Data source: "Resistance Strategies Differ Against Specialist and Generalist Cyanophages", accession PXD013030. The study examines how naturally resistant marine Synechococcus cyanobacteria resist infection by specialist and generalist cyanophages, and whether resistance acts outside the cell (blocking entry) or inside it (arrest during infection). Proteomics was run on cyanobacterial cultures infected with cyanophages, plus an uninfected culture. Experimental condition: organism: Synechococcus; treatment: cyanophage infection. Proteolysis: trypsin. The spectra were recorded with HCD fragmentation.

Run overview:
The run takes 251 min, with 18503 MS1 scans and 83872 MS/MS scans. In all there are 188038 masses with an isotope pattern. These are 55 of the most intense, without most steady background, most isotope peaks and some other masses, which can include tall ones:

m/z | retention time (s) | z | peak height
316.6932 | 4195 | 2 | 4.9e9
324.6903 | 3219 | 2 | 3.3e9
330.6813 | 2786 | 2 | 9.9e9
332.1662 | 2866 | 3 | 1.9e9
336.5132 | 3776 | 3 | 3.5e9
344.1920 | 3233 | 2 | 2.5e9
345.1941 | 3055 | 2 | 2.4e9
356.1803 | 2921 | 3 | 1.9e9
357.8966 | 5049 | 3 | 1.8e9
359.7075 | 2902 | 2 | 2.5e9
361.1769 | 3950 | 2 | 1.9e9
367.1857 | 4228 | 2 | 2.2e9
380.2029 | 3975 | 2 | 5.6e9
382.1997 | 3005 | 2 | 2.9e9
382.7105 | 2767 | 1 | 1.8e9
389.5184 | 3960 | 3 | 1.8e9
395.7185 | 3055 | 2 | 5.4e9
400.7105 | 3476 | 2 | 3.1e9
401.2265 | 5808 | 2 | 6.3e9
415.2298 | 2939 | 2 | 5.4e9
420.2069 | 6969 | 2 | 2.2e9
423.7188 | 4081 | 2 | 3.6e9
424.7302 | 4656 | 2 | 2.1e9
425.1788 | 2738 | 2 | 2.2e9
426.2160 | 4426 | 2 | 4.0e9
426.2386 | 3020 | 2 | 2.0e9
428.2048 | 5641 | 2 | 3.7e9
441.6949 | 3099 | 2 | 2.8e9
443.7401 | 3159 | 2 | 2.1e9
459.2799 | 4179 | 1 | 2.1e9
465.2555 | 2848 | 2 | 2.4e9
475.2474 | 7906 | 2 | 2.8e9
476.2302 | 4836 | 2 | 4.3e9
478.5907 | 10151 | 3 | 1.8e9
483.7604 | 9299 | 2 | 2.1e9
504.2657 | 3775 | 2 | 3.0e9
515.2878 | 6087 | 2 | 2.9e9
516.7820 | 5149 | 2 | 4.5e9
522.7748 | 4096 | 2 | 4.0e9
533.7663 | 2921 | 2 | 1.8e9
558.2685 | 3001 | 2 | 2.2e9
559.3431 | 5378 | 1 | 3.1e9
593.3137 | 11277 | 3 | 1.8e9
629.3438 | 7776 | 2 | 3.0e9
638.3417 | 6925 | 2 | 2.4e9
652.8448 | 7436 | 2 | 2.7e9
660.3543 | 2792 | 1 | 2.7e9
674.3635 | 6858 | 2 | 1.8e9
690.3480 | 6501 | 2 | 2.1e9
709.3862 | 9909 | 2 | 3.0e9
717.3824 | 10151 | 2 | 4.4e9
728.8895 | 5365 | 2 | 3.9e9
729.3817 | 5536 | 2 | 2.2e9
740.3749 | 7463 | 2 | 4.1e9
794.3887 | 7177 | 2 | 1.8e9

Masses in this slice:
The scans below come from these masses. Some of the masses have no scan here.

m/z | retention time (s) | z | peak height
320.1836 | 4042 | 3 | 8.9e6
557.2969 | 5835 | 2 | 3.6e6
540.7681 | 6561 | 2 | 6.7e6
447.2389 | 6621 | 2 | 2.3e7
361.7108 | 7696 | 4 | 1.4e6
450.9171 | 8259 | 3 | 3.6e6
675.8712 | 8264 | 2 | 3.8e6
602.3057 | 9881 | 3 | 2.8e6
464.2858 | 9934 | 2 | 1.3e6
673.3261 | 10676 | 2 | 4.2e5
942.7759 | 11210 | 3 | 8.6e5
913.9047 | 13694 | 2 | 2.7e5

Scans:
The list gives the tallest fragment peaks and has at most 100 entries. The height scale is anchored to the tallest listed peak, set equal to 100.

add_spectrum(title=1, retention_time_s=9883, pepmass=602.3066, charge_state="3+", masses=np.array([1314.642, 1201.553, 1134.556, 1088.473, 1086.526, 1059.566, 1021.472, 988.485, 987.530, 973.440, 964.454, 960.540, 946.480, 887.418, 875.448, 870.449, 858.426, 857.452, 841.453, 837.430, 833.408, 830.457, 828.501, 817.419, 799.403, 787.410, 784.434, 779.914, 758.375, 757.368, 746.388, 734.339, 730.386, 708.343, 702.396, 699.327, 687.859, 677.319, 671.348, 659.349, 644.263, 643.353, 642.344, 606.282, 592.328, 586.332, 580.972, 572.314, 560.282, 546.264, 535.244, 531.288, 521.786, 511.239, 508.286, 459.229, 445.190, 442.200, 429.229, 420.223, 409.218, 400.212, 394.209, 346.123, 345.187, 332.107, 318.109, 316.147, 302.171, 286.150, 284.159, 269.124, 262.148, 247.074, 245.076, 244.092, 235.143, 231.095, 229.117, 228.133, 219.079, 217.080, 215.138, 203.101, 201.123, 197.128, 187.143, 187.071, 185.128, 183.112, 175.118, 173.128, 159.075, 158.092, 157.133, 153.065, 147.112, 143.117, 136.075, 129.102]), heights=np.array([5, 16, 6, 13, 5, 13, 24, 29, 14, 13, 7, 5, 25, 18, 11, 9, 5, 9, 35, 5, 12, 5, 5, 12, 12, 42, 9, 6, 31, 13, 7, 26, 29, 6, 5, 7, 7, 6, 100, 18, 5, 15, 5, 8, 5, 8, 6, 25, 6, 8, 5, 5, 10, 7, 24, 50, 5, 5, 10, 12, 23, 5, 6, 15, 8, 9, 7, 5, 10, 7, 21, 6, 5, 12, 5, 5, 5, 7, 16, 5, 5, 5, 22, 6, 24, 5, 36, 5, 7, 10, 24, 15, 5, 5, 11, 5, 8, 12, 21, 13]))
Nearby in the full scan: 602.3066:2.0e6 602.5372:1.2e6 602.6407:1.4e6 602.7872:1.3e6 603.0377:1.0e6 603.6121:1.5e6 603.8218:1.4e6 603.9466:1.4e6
Top candidate: ERPYLASM[+15.9949]GIYVFSR
Confidence: high
Annotated peaks: 175.12 y1, 262.15 y2, 409.22 y3, 508.29 y4, 671.35 y5, 784.43 y6, 841.45 y7, 988.49 y8, 286.15 b2, 546.26 b4, 659.35 b5, 730.39 b6, 817.42 b7, 964.45 b8, 1021.47 b9, 511.24 b9(2+), 1134.56 b10, 158.09 y1-17, 269.12 b2-17, 799.40 b7-18, 400.21 b7-18(2+), 702.40 a6, 580.97 prec-64(3+), 136.08 imm. Y

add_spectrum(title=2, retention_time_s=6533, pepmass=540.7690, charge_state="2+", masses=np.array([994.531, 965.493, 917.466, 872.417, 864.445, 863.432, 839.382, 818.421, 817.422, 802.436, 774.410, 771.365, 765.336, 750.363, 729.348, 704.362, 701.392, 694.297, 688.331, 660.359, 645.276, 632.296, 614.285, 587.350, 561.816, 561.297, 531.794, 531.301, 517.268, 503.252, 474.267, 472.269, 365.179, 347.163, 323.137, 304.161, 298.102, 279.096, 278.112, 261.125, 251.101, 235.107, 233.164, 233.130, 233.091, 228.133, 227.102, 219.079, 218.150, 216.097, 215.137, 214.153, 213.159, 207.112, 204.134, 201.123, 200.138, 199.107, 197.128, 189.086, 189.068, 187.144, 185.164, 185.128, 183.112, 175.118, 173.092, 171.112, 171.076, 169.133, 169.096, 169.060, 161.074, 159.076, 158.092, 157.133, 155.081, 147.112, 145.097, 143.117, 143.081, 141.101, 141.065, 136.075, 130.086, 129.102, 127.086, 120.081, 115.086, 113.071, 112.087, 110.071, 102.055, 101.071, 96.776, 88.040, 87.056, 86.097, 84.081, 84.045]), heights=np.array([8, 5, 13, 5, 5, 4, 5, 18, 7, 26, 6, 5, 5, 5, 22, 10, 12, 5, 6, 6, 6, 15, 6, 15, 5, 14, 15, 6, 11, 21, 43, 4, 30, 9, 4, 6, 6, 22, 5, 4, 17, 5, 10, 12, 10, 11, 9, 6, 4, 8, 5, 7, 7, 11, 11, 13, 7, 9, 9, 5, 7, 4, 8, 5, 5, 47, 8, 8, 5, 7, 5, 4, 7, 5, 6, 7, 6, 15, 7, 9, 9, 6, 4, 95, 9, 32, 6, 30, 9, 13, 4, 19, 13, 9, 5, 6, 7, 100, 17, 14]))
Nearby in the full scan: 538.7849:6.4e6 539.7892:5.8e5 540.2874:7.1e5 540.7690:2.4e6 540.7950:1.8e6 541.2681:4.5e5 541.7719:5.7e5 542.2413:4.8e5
Top candidate: YDTNIGIER
Confidence: high
Annotated peaks: 175.12 y1, 304.16 y2, 474.27 y4, 587.35 y5, 701.39 y6, 802.44 y7, 917.47 y8, 279.10 b2, 158.09 y1-17, 251.10 a2, 84.05 imm. E-18, 86.10 imm. L/I, 87.06 imm. N, 88.04 imm. D, 102.06 imm. E, 112.09 imm. R-17, 136.08 imm. Y

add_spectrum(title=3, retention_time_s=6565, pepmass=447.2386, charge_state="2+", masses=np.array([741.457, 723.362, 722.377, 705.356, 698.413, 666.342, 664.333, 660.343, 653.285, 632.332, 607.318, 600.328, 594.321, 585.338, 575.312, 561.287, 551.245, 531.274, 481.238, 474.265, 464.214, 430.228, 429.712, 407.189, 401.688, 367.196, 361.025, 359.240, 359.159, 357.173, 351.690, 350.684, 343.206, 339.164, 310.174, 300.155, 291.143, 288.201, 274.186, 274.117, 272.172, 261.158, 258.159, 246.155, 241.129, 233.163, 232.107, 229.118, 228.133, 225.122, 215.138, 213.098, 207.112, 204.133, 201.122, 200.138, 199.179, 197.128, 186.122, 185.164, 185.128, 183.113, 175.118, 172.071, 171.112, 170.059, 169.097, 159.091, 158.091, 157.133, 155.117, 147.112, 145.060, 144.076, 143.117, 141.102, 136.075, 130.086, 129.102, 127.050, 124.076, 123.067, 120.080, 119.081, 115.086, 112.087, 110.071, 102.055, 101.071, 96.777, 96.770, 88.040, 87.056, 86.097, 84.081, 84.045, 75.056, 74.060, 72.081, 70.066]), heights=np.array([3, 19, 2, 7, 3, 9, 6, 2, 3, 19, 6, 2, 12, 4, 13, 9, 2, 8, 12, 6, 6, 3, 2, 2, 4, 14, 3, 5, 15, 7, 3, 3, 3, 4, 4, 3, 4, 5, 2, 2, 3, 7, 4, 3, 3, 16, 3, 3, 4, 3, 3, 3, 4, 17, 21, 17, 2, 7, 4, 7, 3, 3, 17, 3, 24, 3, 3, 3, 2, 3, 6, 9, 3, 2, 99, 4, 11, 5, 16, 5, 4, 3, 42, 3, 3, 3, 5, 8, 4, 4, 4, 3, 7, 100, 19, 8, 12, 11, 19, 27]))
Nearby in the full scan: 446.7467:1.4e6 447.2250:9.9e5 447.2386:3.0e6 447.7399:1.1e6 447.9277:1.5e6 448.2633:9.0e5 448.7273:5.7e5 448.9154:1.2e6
Top candidate: no reliable match

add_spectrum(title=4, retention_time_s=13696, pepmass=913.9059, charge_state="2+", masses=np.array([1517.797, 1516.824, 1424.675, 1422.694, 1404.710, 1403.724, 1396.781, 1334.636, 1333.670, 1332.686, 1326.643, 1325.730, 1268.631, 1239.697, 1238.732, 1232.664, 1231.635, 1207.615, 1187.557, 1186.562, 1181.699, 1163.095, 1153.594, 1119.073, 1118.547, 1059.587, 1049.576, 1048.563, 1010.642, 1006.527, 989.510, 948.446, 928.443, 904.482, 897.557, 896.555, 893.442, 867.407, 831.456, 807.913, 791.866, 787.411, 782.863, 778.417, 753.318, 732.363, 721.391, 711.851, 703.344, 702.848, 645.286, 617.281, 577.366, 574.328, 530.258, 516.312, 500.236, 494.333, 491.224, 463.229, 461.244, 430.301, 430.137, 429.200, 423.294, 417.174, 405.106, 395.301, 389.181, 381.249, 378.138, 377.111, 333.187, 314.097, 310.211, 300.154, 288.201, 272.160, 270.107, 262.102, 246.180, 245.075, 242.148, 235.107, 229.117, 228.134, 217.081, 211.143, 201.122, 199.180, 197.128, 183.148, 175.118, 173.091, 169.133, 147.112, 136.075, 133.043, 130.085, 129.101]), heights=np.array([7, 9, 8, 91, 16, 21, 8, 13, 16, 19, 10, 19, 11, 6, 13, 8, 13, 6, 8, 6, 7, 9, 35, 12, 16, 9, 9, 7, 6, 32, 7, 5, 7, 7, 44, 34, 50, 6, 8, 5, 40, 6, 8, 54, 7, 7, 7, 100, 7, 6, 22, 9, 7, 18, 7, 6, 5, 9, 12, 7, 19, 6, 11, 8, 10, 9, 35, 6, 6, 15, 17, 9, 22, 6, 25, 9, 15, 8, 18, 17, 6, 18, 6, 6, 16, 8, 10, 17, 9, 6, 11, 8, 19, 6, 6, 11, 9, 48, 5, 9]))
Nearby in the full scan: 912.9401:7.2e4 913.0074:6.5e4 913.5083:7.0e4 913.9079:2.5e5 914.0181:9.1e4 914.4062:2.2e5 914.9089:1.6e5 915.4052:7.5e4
Top candidate: DEC[+57.0215]PGDFLDGFLQGTR
Confidence: high
Annotated peaks: 175.12 y1, 333.19 y3, 461.24 y4, 574.33 y5, 721.39 y6, 778.42 y7, 893.44 y8, 1006.53 y9, 1153.59 y10, 1268.63 y11, 1422.69 y13, 711.85 y13(2+), 791.87 y14(2+), 245.08 b2, 405.11 b3, 702.85 y13-18(2+), 703.34 y13-17(2+), 782.86 y14-18(2+), 217.08 a2, 377.11 a3, 201.12 int LD-28, 229.12 int LD, 242.15 int LQ, 270.11 int PGD, 417.17 int PGDF, 430.14 int C[+57.0215]PGD, 530.26 int PGDFL, 645.29 int PGDFLD, 133.04 imm. C(cam)

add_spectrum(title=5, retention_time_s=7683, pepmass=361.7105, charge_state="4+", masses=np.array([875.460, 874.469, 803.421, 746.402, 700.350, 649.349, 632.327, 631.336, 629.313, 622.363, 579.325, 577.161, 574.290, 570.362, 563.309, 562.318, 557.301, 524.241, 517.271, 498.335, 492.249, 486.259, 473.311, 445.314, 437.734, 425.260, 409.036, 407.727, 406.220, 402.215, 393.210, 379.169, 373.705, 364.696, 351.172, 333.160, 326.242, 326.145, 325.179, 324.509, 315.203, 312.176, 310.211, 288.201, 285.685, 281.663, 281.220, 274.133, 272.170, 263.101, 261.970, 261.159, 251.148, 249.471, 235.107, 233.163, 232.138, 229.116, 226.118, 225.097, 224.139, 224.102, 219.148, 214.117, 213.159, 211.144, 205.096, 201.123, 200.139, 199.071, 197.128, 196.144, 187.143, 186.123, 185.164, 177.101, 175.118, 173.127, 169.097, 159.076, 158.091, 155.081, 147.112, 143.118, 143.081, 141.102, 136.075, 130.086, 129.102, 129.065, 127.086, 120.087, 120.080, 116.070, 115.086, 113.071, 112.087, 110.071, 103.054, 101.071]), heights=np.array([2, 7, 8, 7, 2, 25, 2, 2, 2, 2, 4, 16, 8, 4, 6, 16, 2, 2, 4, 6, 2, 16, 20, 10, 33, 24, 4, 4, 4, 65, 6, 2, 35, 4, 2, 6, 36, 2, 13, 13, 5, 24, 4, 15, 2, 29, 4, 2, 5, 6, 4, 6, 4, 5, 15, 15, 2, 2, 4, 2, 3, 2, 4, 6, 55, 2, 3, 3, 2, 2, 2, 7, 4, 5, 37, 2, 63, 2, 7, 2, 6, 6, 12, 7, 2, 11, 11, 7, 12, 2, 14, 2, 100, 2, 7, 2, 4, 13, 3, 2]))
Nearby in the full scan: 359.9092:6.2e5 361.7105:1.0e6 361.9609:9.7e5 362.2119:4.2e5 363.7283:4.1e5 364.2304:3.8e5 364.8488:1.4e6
Top candidate: LVIFPAGPSHIHR
Confidence: high
Annotated peaks: 175.12 y1, 312.18 y2, 425.26 y3, 562.32 y4, 281.66 y4(2+), 649.35 y5, 325.18 y5(2+), 746.40 y6, 373.71 y6(2+), 249.47 y6(3+), 803.42 y7, 402.22 y7(2+), 437.73 y8(2+), 486.26 y9(2+), 324.51 y9(3+), 213.16 b2, 326.24 b3, 473.31 b4, 570.36 b5, 158.09 y1-17, 631.34 y5-18, 632.33 y5-17, 364.70 y6-18(2+), 393.21 y7-18(2+), 185.16 a2, 445.31 a4, 101.07 int AG-28, 127.09 int GP-28, 129.07 int AG, 141.10 int PA-28, 155.08 int GP, 169.10 int PA, 225.10 int SH, 226.12 int PAG, 233.16 int IF-28, 251.15 int HI, 261.16 int IF, 379.17 int GPSH, 110.07 imm. H, 112.09 imm. R-17, 120.08 imm. F

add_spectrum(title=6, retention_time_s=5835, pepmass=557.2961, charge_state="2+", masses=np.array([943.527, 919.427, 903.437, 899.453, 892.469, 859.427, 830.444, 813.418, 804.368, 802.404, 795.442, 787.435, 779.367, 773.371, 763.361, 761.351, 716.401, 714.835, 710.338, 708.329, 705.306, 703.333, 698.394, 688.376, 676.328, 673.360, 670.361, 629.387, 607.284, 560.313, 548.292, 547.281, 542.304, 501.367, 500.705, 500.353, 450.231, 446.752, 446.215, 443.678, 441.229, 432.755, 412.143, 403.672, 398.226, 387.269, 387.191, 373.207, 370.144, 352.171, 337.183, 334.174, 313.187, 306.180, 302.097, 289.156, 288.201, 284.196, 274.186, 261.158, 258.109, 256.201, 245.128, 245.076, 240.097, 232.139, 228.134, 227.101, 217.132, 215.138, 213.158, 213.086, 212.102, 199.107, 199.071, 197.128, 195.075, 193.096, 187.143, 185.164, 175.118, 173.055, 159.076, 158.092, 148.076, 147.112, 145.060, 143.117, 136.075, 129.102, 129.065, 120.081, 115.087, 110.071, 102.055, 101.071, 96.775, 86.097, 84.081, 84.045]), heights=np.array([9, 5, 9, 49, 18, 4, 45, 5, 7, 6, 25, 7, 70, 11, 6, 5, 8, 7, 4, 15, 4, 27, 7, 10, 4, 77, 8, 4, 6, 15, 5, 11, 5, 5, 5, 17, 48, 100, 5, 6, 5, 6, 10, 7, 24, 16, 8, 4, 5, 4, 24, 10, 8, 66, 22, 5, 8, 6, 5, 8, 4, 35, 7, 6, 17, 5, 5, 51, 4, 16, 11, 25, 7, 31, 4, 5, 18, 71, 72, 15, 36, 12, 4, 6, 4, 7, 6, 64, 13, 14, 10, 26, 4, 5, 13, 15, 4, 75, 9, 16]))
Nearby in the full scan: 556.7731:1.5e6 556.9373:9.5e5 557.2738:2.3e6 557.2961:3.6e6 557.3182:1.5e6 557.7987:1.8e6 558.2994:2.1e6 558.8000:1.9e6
Top candidate: TIPEPNSSLR
Confidence: high
Annotated peaks: 175.12 y1, 288.20 y2, 673.36 y6, 337.18 y6(2+), 802.40 y7, 899.45 y8, 450.23 y8(2+), 215.14 b2, 441.23 b4, 158.09 y1-17, 197.13 b2-18, 187.14 a2, 284.20 a3, 548.29 prec-18(2+), 84.05 imm. E-18, 86.10 imm. L/I, 102.06 imm. E

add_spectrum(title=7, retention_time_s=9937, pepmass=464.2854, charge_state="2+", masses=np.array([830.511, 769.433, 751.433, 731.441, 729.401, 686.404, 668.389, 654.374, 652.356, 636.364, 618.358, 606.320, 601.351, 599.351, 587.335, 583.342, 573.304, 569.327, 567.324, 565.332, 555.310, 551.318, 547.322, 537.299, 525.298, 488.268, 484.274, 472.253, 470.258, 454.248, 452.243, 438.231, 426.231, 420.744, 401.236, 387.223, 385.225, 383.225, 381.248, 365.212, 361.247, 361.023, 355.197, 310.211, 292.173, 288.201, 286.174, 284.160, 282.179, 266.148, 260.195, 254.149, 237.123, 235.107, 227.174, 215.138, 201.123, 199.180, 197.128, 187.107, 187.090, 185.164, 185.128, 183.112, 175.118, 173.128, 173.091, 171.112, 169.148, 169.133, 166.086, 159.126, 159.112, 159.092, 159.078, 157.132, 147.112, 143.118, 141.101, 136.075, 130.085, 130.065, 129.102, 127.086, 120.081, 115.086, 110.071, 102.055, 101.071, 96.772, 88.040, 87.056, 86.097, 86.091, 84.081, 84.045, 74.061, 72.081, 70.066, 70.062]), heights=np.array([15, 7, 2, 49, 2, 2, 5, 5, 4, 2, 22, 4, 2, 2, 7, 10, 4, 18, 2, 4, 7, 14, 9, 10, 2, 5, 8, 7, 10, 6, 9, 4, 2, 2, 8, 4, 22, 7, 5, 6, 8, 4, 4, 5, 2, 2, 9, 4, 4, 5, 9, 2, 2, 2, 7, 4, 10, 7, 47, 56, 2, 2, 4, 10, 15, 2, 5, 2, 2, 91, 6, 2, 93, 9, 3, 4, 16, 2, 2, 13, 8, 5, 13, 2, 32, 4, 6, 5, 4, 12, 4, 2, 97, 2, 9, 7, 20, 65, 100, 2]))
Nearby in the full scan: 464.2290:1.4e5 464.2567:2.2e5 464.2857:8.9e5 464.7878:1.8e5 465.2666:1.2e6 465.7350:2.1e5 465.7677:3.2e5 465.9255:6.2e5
Top candidate: PVIAWTLK
Confidence: high
Annotated peaks: 147.11 y1, 260.20 y2, 361.25 y3, 547.32 y4, 618.36 y5, 731.44 y6, 830.51 y7, 197.13 b2, 310.21 b3, 381.25 b4, 567.32 b5, 129.10 y1-18, 130.09 y1-17, 169.13 a2, 157.13 int IA-28, 185.13 int IA, 215.14 int TL, 472.25 int IAWT, 70.07 imm. P, 72.08 imm. V, 74.06 imm. T, 84.08 imm. K-17, 86.10 imm. L/I, 159.09 imm. W

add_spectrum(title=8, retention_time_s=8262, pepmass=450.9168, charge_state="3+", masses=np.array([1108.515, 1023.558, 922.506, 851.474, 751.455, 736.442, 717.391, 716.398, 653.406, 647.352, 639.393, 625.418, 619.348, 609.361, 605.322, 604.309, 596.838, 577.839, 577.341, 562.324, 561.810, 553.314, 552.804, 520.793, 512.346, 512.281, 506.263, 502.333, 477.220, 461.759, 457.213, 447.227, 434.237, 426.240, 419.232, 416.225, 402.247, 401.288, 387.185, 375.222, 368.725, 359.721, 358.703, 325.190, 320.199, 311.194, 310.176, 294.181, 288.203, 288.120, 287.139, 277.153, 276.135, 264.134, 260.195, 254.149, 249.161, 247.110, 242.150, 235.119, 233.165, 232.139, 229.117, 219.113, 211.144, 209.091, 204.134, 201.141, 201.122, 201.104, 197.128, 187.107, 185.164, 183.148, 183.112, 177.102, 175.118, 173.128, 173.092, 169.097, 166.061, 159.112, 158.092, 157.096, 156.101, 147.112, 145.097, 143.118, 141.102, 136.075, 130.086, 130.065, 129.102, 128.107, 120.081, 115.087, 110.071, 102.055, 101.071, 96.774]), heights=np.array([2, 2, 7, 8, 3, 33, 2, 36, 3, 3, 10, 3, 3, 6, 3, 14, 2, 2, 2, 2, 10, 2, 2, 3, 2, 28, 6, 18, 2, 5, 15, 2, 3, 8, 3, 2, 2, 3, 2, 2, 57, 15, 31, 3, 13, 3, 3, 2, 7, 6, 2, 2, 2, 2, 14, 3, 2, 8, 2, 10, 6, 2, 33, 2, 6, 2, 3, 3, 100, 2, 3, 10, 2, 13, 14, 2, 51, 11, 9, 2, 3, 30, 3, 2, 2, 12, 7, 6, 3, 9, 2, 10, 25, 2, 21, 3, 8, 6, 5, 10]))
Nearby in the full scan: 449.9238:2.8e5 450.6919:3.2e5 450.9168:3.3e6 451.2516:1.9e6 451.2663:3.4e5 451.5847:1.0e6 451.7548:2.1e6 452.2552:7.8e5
Top candidate: DLVTADPHTLIR
Confidence: high
Annotated peaks: 175.12 y1, 288.20 y2, 401.29 y3, 502.33 y4, 639.39 y5, 320.20 y5(2+), 736.44 y6, 368.73 y6(2+), 851.47 y7, 426.24 y7(2+), 922.51 y8, 461.76 y8(2+), 1023.56 y9, 512.28 y9(2+), 561.81 y10(2+), 229.12 b2, 158.09 y1-17, 311.19 y5-18(2+), 359.72 y6-18(2+), 552.80 y10-18(2+), 310.18 b3-18, 201.12 a2, 145.10 int TA-28, 173.09 int TA, 235.12 int PH, 288.12 int TAD, 387.19 int VTAD, 110.07 imm. H
Likely also present: SVPLMDIK, 2+, precursor 451.75. Ions: 147.11 y1, 187.11 b2, 260.20 y2, 375.22 y3, 506.26 y4, 619.35 y5, 716.40 y6

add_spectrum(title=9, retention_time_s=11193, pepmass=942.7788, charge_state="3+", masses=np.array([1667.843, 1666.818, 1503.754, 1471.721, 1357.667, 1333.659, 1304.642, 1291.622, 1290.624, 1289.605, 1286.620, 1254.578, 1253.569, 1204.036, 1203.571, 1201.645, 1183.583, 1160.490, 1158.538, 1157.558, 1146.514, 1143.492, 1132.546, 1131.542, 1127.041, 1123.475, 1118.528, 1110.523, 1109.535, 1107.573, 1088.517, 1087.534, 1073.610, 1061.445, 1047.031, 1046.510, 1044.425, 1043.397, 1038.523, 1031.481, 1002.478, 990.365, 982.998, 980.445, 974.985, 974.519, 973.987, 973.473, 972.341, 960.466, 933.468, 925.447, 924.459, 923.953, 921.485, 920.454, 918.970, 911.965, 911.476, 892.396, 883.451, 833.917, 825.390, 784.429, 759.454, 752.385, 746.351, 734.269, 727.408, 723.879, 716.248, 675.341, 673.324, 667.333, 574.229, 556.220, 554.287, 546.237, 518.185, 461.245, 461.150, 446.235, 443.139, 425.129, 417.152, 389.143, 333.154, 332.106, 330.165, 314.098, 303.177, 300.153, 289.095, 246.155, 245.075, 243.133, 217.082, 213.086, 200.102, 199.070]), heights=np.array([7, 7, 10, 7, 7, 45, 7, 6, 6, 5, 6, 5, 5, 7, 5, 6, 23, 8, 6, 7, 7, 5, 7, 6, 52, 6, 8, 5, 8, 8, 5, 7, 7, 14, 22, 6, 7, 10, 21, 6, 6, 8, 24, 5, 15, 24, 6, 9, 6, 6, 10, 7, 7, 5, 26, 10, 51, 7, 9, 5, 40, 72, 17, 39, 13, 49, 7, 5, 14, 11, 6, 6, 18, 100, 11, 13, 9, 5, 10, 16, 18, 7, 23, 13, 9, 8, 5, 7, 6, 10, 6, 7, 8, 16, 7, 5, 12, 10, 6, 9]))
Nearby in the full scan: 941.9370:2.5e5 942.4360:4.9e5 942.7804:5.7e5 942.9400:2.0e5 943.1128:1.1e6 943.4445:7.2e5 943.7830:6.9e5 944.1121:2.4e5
Top candidate: EDSELC[+57.0215]QQAVYGLPEWHGPAIAEAR
Confidence: high
Annotated peaks: 246.16 y2, 446.24 y4, 727.41 y7, 784.43 y8, 921.49 y9, 461.25 y9(2+), 1107.57 y10, 554.29 y10(2+), 1333.66 y12, 667.33 y12(2+), 723.88 y13(2+), 1503.75 y14, 752.39 y14(2+), 1666.82 y15, 833.92 y15(2+), 883.45 y16(2+), 918.97 y17(2+), 983.00 y18(2+), 1047.03 y19(2+), 1127.04 y20(2+), 1183.58 y21(2+), 1291.62 y23(2+), 245.08 b2, 332.11 b3, 461.15 b4, 574.23 b5, 734.27 b6, 1160.49 b10, 973.99 y18-18(2+), 1038.52 y19-17(2+), 1118.53 y20-17(2+), 314.10 b3-18, 443.14 b4-18, 556.22 b5-18, 716.25 b6-18, 1043.40 b9-18, 217.08 a2, 546.24 a5, 200.10 int QA, 243.13 int EL, 289.10 int C[+57.0215]Q, 330.17 int SEL, 417.15 int C[+57.0215]QQ

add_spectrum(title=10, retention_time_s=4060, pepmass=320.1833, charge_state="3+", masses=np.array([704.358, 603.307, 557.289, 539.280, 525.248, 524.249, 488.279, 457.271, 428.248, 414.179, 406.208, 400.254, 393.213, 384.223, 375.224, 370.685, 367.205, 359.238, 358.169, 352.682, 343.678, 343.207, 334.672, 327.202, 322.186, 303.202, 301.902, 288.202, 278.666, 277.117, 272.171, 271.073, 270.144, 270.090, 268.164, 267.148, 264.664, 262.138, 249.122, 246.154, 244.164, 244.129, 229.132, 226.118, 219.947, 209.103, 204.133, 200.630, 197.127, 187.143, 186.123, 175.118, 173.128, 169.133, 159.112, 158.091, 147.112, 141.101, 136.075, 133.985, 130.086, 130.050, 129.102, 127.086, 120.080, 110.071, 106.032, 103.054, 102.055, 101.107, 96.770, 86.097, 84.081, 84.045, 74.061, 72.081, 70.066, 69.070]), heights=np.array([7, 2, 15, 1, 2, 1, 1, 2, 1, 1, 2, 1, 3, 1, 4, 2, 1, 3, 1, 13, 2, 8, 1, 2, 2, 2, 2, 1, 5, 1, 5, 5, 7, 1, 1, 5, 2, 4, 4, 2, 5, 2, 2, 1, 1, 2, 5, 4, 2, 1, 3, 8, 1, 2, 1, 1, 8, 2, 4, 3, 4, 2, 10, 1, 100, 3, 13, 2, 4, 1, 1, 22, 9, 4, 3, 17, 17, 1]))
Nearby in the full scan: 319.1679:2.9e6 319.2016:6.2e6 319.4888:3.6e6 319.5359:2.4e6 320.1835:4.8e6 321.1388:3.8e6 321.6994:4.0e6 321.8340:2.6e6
Top candidate: VKC[+57.0215]PVLDK
Confidence: fairly high
Annotated peaks: 147.11 y1, 74.06 y1(2+), 262.14 y2, 375.22 y3, 129.10 y1-18, 130.09 y1-17, 244.13 y2-18, 457.27 y4-17, 229.13 y4-17(2+), 70.07 imm. P, 72.08 imm. V, 84.08 imm. K-17, 86.10 imm. L/I, 101.11 imm. K

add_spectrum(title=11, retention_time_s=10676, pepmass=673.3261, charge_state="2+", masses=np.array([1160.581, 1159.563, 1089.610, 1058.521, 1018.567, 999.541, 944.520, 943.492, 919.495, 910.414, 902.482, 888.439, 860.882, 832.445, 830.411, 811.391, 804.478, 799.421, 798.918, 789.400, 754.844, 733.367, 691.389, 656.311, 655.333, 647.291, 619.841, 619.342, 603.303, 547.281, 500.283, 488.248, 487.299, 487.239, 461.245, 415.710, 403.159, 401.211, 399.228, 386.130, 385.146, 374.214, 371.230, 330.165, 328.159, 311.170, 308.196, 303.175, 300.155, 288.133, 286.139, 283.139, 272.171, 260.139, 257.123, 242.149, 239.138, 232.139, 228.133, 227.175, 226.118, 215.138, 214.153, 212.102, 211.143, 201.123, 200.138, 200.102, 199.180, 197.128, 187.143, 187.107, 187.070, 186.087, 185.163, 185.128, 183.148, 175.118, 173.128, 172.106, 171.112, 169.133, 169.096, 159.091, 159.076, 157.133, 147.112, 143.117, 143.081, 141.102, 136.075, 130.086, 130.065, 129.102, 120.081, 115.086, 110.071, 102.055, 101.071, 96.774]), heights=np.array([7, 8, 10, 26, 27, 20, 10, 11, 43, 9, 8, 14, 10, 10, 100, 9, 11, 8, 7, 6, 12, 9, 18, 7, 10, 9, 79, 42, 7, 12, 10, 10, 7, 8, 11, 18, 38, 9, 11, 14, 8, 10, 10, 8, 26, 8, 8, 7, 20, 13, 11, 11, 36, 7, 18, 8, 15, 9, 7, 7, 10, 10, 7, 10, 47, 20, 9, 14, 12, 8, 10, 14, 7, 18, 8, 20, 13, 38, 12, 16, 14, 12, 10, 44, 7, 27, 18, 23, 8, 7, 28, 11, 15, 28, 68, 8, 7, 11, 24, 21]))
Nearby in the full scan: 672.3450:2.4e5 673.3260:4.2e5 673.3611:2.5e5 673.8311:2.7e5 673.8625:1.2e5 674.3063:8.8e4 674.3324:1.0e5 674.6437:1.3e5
Top candidate: WTDLPWGSVER
Confidence: fairly high
Annotated peaks: 175.12 y1, 547.28 y5, 830.41 y7, 415.71 y7(2+), 943.49 y8, 1058.52 y9, 1159.56 y10, 288.13 b2, 403.16 b3, 385.15 b3-18, 260.14 a2, 330.17 int TDL, 102.06 imm. E, 159.09 imm. W

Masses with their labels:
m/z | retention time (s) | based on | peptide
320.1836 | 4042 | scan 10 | VKC[+57.0215]PVLDK
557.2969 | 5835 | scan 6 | TIPEPNSSLR
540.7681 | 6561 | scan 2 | YDTNIGIER
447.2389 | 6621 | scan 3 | unknown
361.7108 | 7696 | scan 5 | LVIFPAGPSHIHR
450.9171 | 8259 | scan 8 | DLVTADPHTLIR
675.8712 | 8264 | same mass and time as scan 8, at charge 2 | DLVTADPHTLIR
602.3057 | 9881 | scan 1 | ERPYLASM[+15.9949]GIYVFSR
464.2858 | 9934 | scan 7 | PVIAWTLK
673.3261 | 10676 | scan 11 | WTDLPWGSVER
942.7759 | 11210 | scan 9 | EDSELC[+57.0215]QQAVYGLPEWHGPAIAEAR
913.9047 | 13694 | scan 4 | DEC[+57.0215]PGDFLDGFLQGTR